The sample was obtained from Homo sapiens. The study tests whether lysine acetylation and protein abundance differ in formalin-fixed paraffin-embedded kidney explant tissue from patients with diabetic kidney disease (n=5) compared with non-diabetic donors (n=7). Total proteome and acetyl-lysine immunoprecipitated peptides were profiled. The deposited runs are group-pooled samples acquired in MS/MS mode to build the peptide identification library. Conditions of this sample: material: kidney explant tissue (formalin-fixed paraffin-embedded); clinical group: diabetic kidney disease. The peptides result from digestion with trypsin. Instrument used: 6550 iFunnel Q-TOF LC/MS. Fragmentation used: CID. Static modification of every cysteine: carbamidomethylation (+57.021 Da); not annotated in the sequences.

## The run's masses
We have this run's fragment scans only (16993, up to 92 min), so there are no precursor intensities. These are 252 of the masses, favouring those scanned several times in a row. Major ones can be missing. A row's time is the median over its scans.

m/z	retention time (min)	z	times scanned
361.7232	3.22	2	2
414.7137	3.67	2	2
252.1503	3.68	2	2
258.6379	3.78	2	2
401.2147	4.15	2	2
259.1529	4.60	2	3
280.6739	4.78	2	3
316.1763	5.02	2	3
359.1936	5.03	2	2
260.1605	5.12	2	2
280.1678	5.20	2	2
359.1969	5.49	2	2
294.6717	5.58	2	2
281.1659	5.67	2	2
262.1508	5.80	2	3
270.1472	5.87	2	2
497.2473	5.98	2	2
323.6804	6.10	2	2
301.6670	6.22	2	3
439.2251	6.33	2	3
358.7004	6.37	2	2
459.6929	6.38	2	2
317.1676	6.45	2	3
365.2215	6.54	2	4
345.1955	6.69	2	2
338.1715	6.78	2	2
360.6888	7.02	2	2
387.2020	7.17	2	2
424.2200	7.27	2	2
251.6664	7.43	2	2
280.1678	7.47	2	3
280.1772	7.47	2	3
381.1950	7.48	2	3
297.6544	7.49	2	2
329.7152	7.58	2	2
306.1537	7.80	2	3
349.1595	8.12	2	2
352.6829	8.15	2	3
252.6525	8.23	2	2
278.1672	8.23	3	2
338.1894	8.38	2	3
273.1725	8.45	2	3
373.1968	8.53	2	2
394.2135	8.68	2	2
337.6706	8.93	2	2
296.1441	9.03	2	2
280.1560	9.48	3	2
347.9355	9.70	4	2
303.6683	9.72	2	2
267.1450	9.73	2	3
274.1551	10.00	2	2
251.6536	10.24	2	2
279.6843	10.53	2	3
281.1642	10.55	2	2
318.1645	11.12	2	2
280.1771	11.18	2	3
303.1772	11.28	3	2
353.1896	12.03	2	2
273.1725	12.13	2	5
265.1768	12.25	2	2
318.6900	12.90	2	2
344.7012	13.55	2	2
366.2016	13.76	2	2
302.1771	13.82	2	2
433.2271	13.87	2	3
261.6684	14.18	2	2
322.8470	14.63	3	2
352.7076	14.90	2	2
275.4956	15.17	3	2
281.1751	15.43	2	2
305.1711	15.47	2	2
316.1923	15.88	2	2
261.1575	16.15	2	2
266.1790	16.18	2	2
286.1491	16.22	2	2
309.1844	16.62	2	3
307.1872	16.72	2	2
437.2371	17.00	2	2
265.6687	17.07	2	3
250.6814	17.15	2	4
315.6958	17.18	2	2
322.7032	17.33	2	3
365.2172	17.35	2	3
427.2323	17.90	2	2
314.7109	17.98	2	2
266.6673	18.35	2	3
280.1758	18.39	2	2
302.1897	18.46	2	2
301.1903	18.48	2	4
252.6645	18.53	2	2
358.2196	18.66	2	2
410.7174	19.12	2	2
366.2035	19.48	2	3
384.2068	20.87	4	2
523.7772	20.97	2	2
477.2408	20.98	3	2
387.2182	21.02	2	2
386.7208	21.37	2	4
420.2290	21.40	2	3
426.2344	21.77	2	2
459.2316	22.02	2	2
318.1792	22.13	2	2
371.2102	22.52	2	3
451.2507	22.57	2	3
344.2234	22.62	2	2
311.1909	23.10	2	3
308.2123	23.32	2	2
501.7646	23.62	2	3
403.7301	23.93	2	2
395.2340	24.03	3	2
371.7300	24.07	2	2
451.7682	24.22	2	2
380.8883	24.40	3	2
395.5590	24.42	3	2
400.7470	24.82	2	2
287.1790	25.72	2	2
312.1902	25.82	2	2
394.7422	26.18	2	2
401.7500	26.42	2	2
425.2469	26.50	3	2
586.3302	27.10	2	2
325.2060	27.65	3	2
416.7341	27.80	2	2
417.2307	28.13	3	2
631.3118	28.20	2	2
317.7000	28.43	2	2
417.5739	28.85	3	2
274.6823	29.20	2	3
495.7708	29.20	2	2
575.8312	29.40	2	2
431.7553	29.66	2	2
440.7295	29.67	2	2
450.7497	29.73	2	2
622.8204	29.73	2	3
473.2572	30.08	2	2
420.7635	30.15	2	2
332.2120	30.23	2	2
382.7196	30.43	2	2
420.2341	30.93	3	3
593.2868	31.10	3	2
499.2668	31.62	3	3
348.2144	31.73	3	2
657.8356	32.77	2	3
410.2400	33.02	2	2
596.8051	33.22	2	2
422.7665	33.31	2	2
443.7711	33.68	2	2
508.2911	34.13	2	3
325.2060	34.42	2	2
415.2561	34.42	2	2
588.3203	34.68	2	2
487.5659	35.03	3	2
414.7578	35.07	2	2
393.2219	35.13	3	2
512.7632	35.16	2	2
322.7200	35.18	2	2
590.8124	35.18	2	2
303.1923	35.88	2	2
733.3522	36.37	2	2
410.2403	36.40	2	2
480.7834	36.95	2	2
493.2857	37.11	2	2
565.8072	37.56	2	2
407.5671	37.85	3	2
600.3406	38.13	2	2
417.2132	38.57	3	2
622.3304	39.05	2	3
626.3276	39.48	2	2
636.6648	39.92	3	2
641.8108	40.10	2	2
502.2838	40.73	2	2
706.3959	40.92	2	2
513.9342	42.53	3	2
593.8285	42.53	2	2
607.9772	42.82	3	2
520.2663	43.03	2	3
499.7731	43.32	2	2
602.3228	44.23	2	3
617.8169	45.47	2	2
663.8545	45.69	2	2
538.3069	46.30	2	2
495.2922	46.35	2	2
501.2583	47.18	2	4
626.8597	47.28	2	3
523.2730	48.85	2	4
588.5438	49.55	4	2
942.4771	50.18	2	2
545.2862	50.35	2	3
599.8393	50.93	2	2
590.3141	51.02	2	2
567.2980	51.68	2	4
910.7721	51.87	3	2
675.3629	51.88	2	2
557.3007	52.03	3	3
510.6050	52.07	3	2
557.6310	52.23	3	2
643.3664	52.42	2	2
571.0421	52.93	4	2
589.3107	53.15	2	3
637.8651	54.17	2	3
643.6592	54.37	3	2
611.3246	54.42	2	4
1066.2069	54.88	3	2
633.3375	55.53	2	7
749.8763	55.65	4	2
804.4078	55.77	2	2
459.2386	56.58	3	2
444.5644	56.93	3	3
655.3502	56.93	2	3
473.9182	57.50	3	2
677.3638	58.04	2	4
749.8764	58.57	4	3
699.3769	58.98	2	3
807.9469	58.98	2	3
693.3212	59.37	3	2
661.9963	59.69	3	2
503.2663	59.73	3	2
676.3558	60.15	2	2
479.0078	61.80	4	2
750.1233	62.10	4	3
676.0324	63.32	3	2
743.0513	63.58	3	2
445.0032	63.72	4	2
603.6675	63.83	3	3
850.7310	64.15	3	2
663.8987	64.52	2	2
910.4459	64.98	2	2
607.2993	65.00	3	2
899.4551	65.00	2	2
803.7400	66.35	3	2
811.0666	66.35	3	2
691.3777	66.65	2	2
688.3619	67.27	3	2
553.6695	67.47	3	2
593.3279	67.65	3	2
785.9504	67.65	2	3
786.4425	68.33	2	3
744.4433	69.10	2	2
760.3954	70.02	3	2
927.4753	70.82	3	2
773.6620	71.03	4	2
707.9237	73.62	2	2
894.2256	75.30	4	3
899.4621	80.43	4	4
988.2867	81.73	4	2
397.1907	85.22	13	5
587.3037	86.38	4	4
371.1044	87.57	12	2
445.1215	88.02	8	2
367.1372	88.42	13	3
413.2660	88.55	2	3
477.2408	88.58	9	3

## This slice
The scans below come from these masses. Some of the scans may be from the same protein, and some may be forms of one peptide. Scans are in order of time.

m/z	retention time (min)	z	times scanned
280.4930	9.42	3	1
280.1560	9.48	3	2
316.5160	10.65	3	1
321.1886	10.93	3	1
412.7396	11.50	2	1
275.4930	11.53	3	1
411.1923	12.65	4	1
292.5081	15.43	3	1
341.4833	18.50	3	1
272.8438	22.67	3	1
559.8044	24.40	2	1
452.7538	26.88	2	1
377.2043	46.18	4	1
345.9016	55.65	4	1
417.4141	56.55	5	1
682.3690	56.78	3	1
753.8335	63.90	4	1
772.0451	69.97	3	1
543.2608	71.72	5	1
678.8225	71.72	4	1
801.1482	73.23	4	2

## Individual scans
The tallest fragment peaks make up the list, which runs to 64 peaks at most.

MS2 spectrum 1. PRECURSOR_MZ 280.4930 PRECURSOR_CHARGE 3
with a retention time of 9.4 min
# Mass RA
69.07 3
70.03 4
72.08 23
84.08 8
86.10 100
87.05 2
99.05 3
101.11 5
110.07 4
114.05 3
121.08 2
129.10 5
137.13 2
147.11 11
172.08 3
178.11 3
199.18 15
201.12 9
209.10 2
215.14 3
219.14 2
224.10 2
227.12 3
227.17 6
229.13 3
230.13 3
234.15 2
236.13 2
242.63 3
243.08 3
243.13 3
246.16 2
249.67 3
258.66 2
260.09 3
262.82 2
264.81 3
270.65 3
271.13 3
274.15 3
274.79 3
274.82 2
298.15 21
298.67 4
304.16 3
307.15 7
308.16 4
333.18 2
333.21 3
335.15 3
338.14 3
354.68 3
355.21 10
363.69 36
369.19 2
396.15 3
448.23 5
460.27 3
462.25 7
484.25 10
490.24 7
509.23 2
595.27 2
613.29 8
Proposed peptide: LLEEHAK (98%)
Marked peaks: y1 at 147.11; y3 at 355.21; y3^2 at 178.11; y4 at 484.25; y4^2 at 242.63; y5 at 613.29; y5^2 at 307.15; y6^2 at 363.69; b2 at 227.17; y1-H2O at 129.10; y2-NH3 at 201.12; y5-H2O^2 at 298.15; a2 at 199.18; precursor-NH3^3 at 274.82; HA internal at 209.10; LE-CO internal at 215.14; LE internal at 243.13; EEH internal at 396.15; LEEH internal at 509.23; immonium K-NH3 at 84.08; immonium L/I at 86.10; immonium K at 101.11; immonium H at 110.07

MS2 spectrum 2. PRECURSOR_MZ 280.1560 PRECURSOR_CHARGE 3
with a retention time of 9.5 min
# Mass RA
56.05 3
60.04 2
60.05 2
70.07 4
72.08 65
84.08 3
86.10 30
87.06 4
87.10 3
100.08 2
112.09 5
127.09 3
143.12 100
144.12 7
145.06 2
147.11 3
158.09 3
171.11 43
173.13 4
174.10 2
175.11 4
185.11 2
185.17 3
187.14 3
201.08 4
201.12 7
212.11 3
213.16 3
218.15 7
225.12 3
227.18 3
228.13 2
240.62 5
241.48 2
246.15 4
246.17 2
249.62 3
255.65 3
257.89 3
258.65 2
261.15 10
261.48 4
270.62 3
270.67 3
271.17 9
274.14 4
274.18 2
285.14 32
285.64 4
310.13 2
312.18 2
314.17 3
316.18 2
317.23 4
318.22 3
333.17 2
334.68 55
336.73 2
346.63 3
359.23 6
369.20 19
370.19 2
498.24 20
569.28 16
Proposed peptide: GLVAEGHR (99%)
Marked peaks: y2 at 312.18; y3 at 369.20; y4 at 498.24; y4^2 at 249.62; y5 at 569.28; y5^2 at 285.14; y6^2 at 334.68; y7^3 at 261.15; b2 at 171.11; y1-NH3 at 158.09; y4-H2O^2 at 240.62; a2 at 143.12; LV internal at 213.16; immonium V at 72.08; immonium L/I at 86.10; immonium R-NH3 at 112.09

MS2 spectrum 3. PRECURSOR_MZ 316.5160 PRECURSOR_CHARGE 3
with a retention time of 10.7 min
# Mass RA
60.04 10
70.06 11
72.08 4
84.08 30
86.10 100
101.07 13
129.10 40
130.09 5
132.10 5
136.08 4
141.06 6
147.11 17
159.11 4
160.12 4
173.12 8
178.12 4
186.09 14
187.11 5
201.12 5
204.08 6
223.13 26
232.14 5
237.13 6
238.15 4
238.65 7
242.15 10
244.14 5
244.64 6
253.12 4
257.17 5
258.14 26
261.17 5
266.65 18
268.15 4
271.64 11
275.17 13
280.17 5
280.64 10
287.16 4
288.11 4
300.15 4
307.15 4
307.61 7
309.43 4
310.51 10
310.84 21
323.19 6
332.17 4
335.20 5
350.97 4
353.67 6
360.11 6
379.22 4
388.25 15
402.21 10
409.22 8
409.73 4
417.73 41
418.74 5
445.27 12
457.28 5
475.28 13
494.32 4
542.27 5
Proposed peptide: LKCASLQK (99%)
Marked peaks: y1 at 147.11; y2 at 275.17; y3 at 388.25; y4 at 475.28; y4^2 at 238.15; y6^2 at 353.67; y7^2 at 417.73; b3 at 402.21; b4^2 at 237.13; b5^2 at 280.64; y1-H2O at 129.10; y1-NH3 at 130.09; y2-NH3 at 258.14; y4-H2O at 457.28; y7-NH3^2 at 409.22; b5-H2O at 542.27; b5-H2O^2 at 271.64; precursor-H2O^3 at 310.51; precursor-NH3^3 at 310.84; SL internal at 201.12; LQ internal at 242.15; immonium S at 60.04; immonium K-NH3 at 84.08; immonium L/I at 86.10; immonium Q at 101.07

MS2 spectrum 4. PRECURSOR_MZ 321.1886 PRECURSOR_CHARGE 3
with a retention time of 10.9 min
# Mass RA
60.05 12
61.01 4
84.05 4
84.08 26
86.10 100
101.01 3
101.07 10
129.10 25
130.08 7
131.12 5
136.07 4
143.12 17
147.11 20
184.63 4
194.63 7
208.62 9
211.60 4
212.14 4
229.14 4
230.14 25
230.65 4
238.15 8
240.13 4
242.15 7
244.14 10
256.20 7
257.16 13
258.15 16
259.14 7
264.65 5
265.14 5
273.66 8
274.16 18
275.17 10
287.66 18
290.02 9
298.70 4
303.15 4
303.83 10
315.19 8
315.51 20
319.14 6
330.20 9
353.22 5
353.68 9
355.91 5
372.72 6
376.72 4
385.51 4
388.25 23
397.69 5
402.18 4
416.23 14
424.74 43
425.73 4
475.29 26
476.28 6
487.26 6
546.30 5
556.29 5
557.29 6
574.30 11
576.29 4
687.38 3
Relative to scan 3, this peptide measures about 14.02 Da heavier. Shared peaks include scan 3's y1, y2, y3, y4, y4^2 and y6^2. Moved by the same mass, divided by the ion's charge: scan 3's b3 to 416.23, b4^2 to 244.14, b5^2 to 287.66, y7^2 to 424.74.
Proposed peptide: LK[Methyl]CASLQK (90%)
Marked peaks: y1 at 147.11; y2 at 275.17; y3 at 388.25; y4 at 475.29; y4^2 at 238.15; y6^2 at 353.68; y7^2 at 424.74; b2 at 256.20; b3 at 416.23; b3^2 at 208.62; b4 at 487.26; b4^2 at 244.14; b5 at 574.30; b5^2 at 287.66; b6 at 687.38; y1-H2O at 129.10; y2-H2O at 257.16; y2-NH3 at 258.15; y4-H2O^2 at 229.14; b5-H2O at 556.29; precursor-H2O^3 at 315.19; precursor-NH3^3 at 315.51; LQ internal at 242.15; K[Methyl]C internal at 303.15; immonium S at 60.05; immonium K-NH3 at 84.08; immonium L/I at 86.10; immonium Q at 101.07

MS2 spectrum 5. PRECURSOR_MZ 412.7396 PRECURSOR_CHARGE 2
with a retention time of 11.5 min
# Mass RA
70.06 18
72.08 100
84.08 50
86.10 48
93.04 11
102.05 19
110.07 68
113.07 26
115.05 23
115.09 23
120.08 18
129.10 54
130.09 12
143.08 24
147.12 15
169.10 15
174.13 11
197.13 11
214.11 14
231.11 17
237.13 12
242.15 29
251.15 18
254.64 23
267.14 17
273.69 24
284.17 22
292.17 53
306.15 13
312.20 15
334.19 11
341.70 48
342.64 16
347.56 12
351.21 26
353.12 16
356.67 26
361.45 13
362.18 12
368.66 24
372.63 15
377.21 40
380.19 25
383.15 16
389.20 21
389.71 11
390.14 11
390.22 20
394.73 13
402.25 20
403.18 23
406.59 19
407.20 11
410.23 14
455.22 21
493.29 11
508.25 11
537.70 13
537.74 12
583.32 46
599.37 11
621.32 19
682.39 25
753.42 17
Proposed peptide: AAVHLEGK (80%)
Marked peaks: y1 at 147.12; y5 at 583.32; y5^2 at 292.17; y6 at 682.39; y6^2 at 341.70; y7 at 753.42; y7^2 at 377.21; b2 at 143.08; b3 at 242.15; y1-H2O at 129.10; y1-NH3 at 130.09; a2 at 115.09; HLE-H2O internal at 362.18; HLE internal at 380.19; immonium V at 72.08; immonium K-NH3 at 84.08; immonium L/I at 86.10; immonium E at 102.05; immonium H at 110.07

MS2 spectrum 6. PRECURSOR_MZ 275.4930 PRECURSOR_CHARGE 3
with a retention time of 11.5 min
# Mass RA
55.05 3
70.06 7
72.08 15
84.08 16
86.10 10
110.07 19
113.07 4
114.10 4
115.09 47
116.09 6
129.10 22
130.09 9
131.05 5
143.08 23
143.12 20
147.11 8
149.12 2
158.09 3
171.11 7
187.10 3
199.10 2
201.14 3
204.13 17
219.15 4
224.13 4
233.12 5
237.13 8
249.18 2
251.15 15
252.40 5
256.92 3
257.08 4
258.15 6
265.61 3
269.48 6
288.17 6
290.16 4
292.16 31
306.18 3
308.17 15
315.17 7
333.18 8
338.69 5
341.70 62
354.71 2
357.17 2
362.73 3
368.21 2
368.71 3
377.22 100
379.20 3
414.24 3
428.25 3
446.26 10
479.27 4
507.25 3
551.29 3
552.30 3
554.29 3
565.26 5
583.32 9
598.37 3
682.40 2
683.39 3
Proposed peptide: AAVHLEGK (99%)
Marked peaks: y1 at 147.11; y2 at 204.13; y3 at 333.18; y4 at 446.26; y5 at 583.32; y5^2 at 292.16; y6 at 682.40; y6^2 at 341.70; y7^2 at 377.22; b2 at 143.08; b4 at 379.20; y1-H2O at 129.10; y1-NH3 at 130.09; y3-H2O at 315.17; y4-H2O at 428.25; y7-H2O^2 at 368.21; y7-NH3^2 at 368.71; a2 at 115.09; AV-CO internal at 143.12; AV internal at 171.11; VH internal at 237.13; HL internal at 251.15; VHLE internal at 479.27; immonium V at 72.08; immonium L/I at 86.10; immonium H at 110.07; a2 iso1 at 116.09

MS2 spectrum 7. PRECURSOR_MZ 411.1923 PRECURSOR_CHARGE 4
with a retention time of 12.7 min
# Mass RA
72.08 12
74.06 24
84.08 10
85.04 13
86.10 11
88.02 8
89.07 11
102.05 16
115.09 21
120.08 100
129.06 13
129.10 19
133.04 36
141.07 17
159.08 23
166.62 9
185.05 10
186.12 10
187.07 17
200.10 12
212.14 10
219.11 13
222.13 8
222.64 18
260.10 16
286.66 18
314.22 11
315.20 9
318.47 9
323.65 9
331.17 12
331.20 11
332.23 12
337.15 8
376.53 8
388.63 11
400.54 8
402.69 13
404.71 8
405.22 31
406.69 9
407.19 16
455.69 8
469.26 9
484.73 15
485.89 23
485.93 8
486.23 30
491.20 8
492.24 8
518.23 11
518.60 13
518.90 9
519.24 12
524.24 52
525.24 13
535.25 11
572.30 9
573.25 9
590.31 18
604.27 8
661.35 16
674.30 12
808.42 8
Proposed peptide: ADDK[Methyl]ETCFAEEGKK (60%); else ADD[Methyl]KETCFAEEGKK (15%); else ADDKE[Methyl]TCFAEEGKK (15%)
Marked peaks under the best match: y1^2 at 74.06; y3 at 332.23; y3^2 at 166.62; y5 at 590.31; y6 at 661.35; y7 at 808.42; y7^2 at 404.71; y8^2 at 484.73; y9^2 at 535.25; y12^3 at 485.89; y13^3 at 524.24; b2 at 187.07; b5 at 573.25; b6 at 674.30; b8^2 at 491.20; y1-H2O at 129.10; y3-H2O at 314.22; y3-NH3 at 315.20; y4-H2O^2 at 222.13; y5-H2O at 572.30; y5-H2O^2 at 286.66; a2 at 159.08; precursor-H2O^4 at 406.69; GK internal at 186.12; immonium K-NH3 at 84.08; immonium E at 102.05; immonium F at 120.08; immonium C(cam) at 133.04; y12^3 iso1 at 486.23

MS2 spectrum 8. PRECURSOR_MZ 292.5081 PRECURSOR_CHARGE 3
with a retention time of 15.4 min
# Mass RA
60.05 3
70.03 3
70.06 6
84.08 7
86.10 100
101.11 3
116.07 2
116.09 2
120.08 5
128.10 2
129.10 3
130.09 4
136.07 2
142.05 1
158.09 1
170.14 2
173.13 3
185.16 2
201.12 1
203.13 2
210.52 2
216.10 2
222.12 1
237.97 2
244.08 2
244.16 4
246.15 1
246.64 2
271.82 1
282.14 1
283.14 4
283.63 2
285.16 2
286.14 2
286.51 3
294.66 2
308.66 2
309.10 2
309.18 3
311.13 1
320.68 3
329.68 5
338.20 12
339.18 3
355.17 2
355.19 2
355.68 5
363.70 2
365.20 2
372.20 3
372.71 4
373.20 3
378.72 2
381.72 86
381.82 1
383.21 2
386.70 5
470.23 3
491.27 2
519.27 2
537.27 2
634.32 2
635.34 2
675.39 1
Proposed peptide: LSQRFPK (50%)
Marked peaks: y2 at 244.16; y5 at 675.39; y5^2 at 338.20; y6^2 at 381.72; b2 at 201.12; y1-H2O at 129.10; y1-NH3 at 130.09; y5-NH3^2 at 329.68; y6-H2O^2 at 372.71; y6-NH3^2 at 373.20; a2 at 173.13; precursor-H2O^3 at 286.51; SQ internal at 216.10; SQRF internal at 519.27; immonium P at 70.06; immonium K-NH3 at 84.08; immonium L/I at 86.10; immonium K at 101.11; immonium F at 120.08

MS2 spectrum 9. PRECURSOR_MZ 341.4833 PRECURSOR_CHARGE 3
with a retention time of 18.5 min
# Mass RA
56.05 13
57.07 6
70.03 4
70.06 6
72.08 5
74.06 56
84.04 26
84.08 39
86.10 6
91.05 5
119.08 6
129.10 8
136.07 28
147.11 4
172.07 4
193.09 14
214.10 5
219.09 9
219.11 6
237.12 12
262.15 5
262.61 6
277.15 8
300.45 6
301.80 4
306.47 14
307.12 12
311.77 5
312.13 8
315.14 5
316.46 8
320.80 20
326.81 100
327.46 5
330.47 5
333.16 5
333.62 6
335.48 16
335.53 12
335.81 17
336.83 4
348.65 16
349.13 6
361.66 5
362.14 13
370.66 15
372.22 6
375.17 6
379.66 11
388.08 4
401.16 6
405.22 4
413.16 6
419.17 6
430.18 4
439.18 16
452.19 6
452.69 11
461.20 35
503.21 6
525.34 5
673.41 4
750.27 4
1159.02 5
Proposed peptide: TYETTLEK + a calcium ion in place of two protons (+37.947 Da) (site open) (90%)
Marked peaks: y1 at 147.11; y1^2 at 74.06; y3^2 at 214.10; y5^2 at 315.14; y6^2 at 379.66; y7^2 at 461.20; y6-H2O^2 at 370.66; y7-H2O^2 at 452.19; y7-NH3^2 at 452.69; a2 at 237.12; precursor-H2O^3 at 335.48; precursor-NH3^3 at 335.81; immonium E-H2O at 84.04; immonium K-NH3 at 84.08; immonium L/I at 86.10; immonium Y at 136.07

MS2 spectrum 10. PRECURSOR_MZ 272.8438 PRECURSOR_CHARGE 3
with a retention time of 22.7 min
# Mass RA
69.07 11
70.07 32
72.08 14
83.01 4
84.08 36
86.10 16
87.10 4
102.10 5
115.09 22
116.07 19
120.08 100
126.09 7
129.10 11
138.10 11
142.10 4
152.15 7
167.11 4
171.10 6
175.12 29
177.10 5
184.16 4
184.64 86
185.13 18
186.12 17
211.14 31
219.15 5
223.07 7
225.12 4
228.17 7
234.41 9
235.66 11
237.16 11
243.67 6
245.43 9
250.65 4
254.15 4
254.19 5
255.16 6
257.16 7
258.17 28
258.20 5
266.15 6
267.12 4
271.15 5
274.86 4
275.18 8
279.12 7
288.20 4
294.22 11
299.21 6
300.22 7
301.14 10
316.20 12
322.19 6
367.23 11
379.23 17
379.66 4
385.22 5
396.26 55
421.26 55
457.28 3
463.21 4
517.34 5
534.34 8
Proposed peptide: GKPLFVR (70%)
Marked peaks: y1 at 175.12; y3 at 421.26; y4 at 534.34; y5^2 at 316.20; y5^3 at 211.14; b2 at 186.12; b4 at 396.26; y2-NH3 at 257.16; b3-NH3 at 266.15; b4-NH3 at 379.23; immonium P at 70.07; immonium V at 72.08; immonium K-NH3 at 84.08; immonium L/I at 86.10; immonium F at 120.08

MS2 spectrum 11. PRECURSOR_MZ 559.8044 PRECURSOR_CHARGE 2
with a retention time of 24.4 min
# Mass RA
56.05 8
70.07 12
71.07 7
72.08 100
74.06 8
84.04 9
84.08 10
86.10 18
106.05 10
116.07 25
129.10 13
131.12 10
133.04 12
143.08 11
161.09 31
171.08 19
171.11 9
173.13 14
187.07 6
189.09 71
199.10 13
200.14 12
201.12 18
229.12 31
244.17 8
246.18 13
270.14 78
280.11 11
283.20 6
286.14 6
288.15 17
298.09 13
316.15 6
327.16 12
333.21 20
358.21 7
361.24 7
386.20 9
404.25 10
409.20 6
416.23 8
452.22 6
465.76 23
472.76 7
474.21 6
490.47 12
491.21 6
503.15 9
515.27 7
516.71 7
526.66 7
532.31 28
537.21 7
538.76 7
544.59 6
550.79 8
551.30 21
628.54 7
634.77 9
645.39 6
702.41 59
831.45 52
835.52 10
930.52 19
Proposed peptide: STVEGIQASVK (99%)
Marked peaks: y2 at 246.18; y3 at 333.21; y4 at 404.25; y5 at 532.31; y6 at 645.39; y7 at 702.41; y8 at 831.45; y8^2 at 416.23; y9 at 930.52; y9^2 at 465.76; b2 at 189.09; b3 at 288.15; b5 at 474.21; y1-H2O at 129.10; y5-NH3 at 515.27; b2-H2O at 171.08; b3-H2O at 270.14; a2 at 161.09; precursor-H2O^2 at 550.79; precursor-NH3^2 at 551.30; GI internal at 171.11; TV-CO internal at 173.13; EG internal at 187.07; TV internal at 201.12; VE internal at 229.12; VEG internal at 286.14; QASV internal at 386.20; immonium V at 72.08; immonium T at 74.06; immonium E-H2O at 84.04; immonium K-NH3 at 84.08; immonium L/I at 86.10

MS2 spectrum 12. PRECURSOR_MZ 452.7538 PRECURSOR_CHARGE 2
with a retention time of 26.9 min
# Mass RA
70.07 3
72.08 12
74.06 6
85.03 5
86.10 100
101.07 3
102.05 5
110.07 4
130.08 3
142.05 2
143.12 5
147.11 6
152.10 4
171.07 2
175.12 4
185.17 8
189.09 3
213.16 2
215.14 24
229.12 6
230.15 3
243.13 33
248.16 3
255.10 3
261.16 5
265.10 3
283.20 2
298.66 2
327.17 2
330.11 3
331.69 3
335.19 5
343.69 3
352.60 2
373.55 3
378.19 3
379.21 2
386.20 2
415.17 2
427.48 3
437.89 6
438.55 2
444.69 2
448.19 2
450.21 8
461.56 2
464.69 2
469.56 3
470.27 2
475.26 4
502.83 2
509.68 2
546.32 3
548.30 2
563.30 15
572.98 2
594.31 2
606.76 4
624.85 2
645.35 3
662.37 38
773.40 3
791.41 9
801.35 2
Proposed peptide: LEVLDSTK (99%)
Marked peaks: y1 at 147.11; y2 at 248.16; y3 at 335.19; y4 at 450.21; y5 at 563.30; y6 at 662.37; y6^2 at 331.69; y7 at 791.41; b2 at 243.13; y1-NH3 at 130.08; y2-H2O at 230.15; y6-NH3 at 645.35; y7-H2O at 773.40; a2 at 215.14; ST internal at 189.09; immonium V at 72.08; immonium T at 74.06; immonium L/I at 86.10; immonium E at 102.05

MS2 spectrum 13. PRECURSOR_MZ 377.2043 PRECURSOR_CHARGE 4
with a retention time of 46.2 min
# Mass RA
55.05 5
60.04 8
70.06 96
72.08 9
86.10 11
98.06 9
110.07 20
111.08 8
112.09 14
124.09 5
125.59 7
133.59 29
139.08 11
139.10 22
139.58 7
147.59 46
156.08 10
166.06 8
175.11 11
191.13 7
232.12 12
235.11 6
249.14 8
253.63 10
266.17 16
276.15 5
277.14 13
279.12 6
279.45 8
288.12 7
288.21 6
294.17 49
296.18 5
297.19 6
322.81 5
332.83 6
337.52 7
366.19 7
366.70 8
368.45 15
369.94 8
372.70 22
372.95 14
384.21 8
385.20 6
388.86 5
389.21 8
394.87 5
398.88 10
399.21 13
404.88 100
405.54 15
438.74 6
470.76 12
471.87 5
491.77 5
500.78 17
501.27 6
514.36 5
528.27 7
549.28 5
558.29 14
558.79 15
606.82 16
Proposed peptide: unidentified

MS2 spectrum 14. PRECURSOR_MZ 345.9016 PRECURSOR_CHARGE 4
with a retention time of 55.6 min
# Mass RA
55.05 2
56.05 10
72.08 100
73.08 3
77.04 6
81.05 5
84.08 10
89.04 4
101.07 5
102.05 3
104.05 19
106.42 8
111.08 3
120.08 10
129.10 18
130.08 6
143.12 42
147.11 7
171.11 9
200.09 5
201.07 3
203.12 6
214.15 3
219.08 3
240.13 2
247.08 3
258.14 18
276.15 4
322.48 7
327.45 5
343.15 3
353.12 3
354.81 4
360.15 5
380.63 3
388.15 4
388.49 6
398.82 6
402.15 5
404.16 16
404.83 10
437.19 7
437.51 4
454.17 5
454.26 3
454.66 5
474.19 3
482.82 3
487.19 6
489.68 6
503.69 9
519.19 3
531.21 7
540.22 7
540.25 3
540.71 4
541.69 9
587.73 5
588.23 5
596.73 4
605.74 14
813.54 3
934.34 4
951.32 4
Proposed peptide: AVMDDFAAFVEK plus a calcium ion in place of two protons (+37.947 Da), site not determined (35%)
Marked peaks: y1 at 147.11; y2 at 276.15; y9^2 at 540.22; y10^2 at 605.74; b2 at 171.11; y1-H2O at 129.10; y1-NH3 at 130.08; y2-H2O at 258.14; y9-H2O^2 at 531.21; y10-H2O^2 at 596.73; a2 at 143.12; immonium V at 72.08; immonium K-NH3 at 84.08; immonium E at 102.05; immonium M at 104.05; immonium F at 120.08; immonium V iso1 at 73.08

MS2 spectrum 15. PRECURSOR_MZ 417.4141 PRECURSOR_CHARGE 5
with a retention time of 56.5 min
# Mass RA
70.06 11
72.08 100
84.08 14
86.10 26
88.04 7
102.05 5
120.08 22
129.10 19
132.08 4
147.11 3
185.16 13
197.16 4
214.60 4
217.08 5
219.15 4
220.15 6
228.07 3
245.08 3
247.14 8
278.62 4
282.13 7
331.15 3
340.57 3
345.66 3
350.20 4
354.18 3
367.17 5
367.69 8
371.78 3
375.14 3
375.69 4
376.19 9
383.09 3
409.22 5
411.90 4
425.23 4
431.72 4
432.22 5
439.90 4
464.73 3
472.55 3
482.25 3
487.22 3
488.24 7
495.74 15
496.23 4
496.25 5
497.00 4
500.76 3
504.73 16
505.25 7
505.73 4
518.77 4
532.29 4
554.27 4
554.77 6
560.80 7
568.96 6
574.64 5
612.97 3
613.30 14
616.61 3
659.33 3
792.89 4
Proposed peptide: no peptide assigned

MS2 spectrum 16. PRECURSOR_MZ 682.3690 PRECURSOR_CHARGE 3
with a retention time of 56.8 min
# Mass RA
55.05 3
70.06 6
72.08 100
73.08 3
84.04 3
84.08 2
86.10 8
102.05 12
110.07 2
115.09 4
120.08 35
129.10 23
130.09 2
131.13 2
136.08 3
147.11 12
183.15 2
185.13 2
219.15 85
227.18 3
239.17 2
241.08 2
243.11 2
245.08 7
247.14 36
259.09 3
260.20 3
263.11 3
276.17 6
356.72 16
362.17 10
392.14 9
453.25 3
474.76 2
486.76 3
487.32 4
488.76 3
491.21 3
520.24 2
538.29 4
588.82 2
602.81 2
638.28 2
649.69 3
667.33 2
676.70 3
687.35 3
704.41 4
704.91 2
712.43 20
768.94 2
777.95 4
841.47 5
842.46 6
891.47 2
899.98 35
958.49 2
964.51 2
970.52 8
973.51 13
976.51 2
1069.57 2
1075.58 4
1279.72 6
Proposed peptide: VFDEFKPLVEEPQNLIK (99%)
Marked peaks: y1 at 147.11; y2 at 260.20; y4 at 487.32; y6 at 712.43; y6^2 at 356.72; y7 at 841.47; y8 at 970.52; y9 at 1069.57; y11 at 1279.72; y12^2 at 704.41; y13^2 at 777.95; y14^2 at 842.46; y15^2 at 899.98; y16^2 at 973.51; b2 at 247.14; b3 at 362.17; b4 at 491.21; b5 at 638.28; b8 at 976.51; b8^2 at 488.76; b9 at 1075.58; b9^2 at 538.29; b10^2 at 602.81; b11^2 at 667.33; y1-H2O at 129.10; y1-NH3 at 130.09; y13-H2O^2 at 768.94; y15-NH3^2 at 891.47; y16-H2O^2 at 964.51; a2 at 219.15; precursor-NH3^3 at 676.70; LI internal at 227.18; EE-H2O internal at 241.08; QN internal at 243.11; DE internal at 245.08; EE internal at 259.09; FK internal at 276.17; FDE internal at 392.14; PQNL internal at 453.25; DEFK internal at 520.24; immonium P at 70.06; immonium V at 72.08; immonium E-H2O at 84.04; immonium K-NH3 at 84.08; immonium L/I at 86.10; immonium E at 102.05; immonium F at 120.08; immonium V iso1 at 73.08

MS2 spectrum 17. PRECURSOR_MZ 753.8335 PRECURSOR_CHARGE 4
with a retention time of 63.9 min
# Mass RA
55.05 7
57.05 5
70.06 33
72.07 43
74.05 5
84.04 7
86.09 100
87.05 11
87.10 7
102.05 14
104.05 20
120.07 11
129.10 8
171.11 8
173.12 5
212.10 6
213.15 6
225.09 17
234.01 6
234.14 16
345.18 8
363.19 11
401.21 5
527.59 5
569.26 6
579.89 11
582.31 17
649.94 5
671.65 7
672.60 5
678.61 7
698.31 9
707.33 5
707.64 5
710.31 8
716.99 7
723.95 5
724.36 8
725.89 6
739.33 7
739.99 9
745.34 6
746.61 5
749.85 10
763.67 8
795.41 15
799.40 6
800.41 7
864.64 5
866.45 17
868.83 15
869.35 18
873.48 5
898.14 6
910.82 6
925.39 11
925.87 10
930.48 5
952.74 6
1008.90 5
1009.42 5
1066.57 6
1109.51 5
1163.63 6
Proposed peptide: SHCIAEVENDEM[Oxidation]PADLPSLAADFVESK and a sodium ion in place of a proton (+21.982 Da), position not fixed by the fragments (20%); else SHCIAEVENDEMP[Oxidation]ADLPSLAADFVESK and a sodium ion in place of a proton (+21.982 Da), position not fixed by the fragments (15%)
Marked peaks under the best match: y2 at 234.14; y3 at 363.19; y6 at 724.36; y8 at 866.45; y10 at 1066.57; y11 at 1163.63; y11^2 at 582.31; b2 at 225.09; b5 at 569.26; b15^2 at 868.83; b16^2 at 925.39; y3-H2O at 345.18; y6-NH3 at 707.33; b2-H2O^2 at 104.05; b18-NH3^2 at 1008.90

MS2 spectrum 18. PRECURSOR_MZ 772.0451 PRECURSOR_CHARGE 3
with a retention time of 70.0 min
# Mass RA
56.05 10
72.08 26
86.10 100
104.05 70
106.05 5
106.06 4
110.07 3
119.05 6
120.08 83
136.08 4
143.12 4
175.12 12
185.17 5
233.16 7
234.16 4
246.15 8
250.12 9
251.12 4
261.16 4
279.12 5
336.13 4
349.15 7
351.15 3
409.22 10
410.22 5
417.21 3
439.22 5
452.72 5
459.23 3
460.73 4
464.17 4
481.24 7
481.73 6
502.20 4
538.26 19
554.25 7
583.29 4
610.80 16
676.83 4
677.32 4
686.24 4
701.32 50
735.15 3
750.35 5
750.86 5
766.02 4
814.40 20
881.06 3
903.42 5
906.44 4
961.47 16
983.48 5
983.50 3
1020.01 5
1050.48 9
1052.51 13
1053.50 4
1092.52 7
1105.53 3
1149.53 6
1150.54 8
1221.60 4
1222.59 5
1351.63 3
Proposed peptide: unidentified

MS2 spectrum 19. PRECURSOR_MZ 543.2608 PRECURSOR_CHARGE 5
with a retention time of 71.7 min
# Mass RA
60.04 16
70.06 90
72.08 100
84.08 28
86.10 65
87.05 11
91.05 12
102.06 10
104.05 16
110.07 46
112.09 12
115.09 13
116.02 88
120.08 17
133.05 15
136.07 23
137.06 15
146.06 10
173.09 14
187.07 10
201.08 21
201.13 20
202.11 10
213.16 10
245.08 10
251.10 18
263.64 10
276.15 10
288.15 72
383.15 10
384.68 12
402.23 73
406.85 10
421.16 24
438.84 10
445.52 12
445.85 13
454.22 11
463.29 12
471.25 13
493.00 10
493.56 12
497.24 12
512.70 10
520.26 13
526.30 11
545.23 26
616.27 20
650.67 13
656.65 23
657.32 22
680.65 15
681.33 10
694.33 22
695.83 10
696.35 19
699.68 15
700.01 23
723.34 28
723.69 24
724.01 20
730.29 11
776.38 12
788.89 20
Proposed peptide: unidentified

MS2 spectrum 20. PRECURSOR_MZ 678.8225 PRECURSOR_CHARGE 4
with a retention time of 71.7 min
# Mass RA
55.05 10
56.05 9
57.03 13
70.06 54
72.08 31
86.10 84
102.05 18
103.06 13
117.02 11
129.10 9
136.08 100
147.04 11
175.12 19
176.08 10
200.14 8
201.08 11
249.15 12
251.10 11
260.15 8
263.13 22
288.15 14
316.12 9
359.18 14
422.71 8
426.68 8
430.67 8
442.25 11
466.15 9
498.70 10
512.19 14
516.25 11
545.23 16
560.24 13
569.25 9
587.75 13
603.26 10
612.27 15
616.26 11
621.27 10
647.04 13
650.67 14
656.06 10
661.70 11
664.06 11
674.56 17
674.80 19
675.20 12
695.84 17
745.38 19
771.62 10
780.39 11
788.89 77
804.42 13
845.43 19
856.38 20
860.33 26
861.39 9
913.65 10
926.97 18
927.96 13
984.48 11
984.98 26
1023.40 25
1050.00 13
Proposed peptide: RMPCAEDYLSVVLNQLCVLHEK, carrying a potassium ion in place of a proton (+37.956 Da) at an undetermined site (40%)
Marked peaks: y11^2 at 695.84; y12^2 at 745.38; y13^2 at 788.89; y14^2 at 845.43; y15^2 at 926.97; y16^2 at 984.48; b2 at 288.15; b4 at 545.23; b5 at 616.26; b7 at 860.33; b7^2 at 430.67; b8 at 1023.40; b8^2 at 512.19; b10^2 at 612.27; y1-H2O at 129.10; y13-NH3^2 at 780.39; b9-NH3^2 at 560.24; b10-H2O^2 at 603.26; a2 at 260.15; precursor-NH3^4 at 674.56; AE internal at 201.08; immonium P at 70.06; immonium V at 72.08; immonium L/I at 86.10; immonium E at 102.05; immonium Y at 136.08; precursor-NH3^4 iso1 at 674.80

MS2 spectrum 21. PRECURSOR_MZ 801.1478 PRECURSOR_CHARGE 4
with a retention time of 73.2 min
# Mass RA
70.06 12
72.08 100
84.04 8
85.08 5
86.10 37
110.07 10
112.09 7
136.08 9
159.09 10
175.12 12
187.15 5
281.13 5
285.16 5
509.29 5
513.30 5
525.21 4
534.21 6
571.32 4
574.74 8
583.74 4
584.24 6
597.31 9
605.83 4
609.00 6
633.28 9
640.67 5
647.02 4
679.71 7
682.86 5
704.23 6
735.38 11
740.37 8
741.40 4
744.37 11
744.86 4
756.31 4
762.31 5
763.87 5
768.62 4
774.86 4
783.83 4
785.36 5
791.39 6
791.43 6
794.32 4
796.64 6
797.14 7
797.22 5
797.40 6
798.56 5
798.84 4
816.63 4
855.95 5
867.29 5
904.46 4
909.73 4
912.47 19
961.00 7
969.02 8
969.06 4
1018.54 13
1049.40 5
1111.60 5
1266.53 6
Proposed peptide: MPCAEDYLSVVLNQLCVLHE[Methyl]K[Methyl]TPVSDR (15%); else MPCAEDYLSVVLNQLCVLHEK[Methyl]TPVSD[Methyl]R (15%)
Marked peaks under the best match: y1 at 175.12; y13^2 at 791.43; y15^2 at 912.47; y16^2 at 969.02; y17^2 at 1018.54; y19^2 at 1111.60; y19^3 at 741.40; b6 at 704.23; b7 at 867.29; b9-H2O at 1049.40; precursor-H2O^4 at 796.64; immonium P at 70.06; immonium V at 72.08; immonium E-H2O at 84.04; immonium L/I at 86.10; immonium H at 110.07; immonium R-NH3 at 112.09; immonium Y at 136.08

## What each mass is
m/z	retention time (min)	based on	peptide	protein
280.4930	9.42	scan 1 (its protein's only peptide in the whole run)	LLEEHAK	BCAP31 (rests on one peptide)
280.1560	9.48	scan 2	GLVAEGHR	VCL
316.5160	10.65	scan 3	LKCASLQK	ALB
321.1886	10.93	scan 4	LK[Methyl]CASLQK	ALB
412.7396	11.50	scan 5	AAVHLEGK (uncertain)	VCL, if the peptide is right
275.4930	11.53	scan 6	AAVHLEGK	VCL
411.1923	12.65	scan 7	ADDK[Methyl]ETCFAEEGKK (site uncertain)	ALB
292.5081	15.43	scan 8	LSQRFPK (only a guess)	ALB, if the peptide is right
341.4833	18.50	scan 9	TYETTLEK + a calcium ion in place of two protons (+37.947 Da) (site open)	ALB
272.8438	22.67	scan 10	GKPLFVR (uncertain)	UQCRFS1P1 (or a close relative), if the peptide is right
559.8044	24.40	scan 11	STVEGIQASVK	VCL
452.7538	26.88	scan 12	LEVLDSTK	UQCRFS1P1 (or a close relative)
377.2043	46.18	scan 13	unassigned	-
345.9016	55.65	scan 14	AVMDDFAAFVEK plus a calcium ion in place of two protons (+37.947 Da), site not determined (only a guess)	ALB, if the peptide is right
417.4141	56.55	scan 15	unassigned	-
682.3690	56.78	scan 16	VFDEFKPLVEEPQNLIK	ALB
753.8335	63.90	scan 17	SHCIAEVENDEM[Oxidation]PADLPSLAADFVESK + a sodium ion in place of a proton (+21.982 Da) (site open) (only a guess)	ALB, if the peptide is right
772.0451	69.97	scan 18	unassigned	-
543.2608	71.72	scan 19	unassigned	-
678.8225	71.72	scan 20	RMPCAEDYLSVVLNQLCVLHEK with a potassium ion in place of a proton (+37.956 Da); the site is not settled (only a guess)	ALB, if the peptide is right
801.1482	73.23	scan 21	MPCAEDYLSVVLNQLCVLHE[Methyl]K[Methyl]TPVSDR (only a guess)	ALB, if the peptide is right

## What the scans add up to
- Scans 2, 6 and 11: 3 peptides of Vinculin (VCL, P18206). These scans cover residues 489-496, 521-528 and 656-666 of its 1134 residues. Scan 5 may belong here too.
- Scans 3, 4, 7, 9 and 16: 4 peptides of Albumin (ALB, P02768). These scans cover residues 222-229, 376-383, 397-413 and 585-598 of its 609 residues. Scans 8, 14, 17, 20 and 21 may belong here too.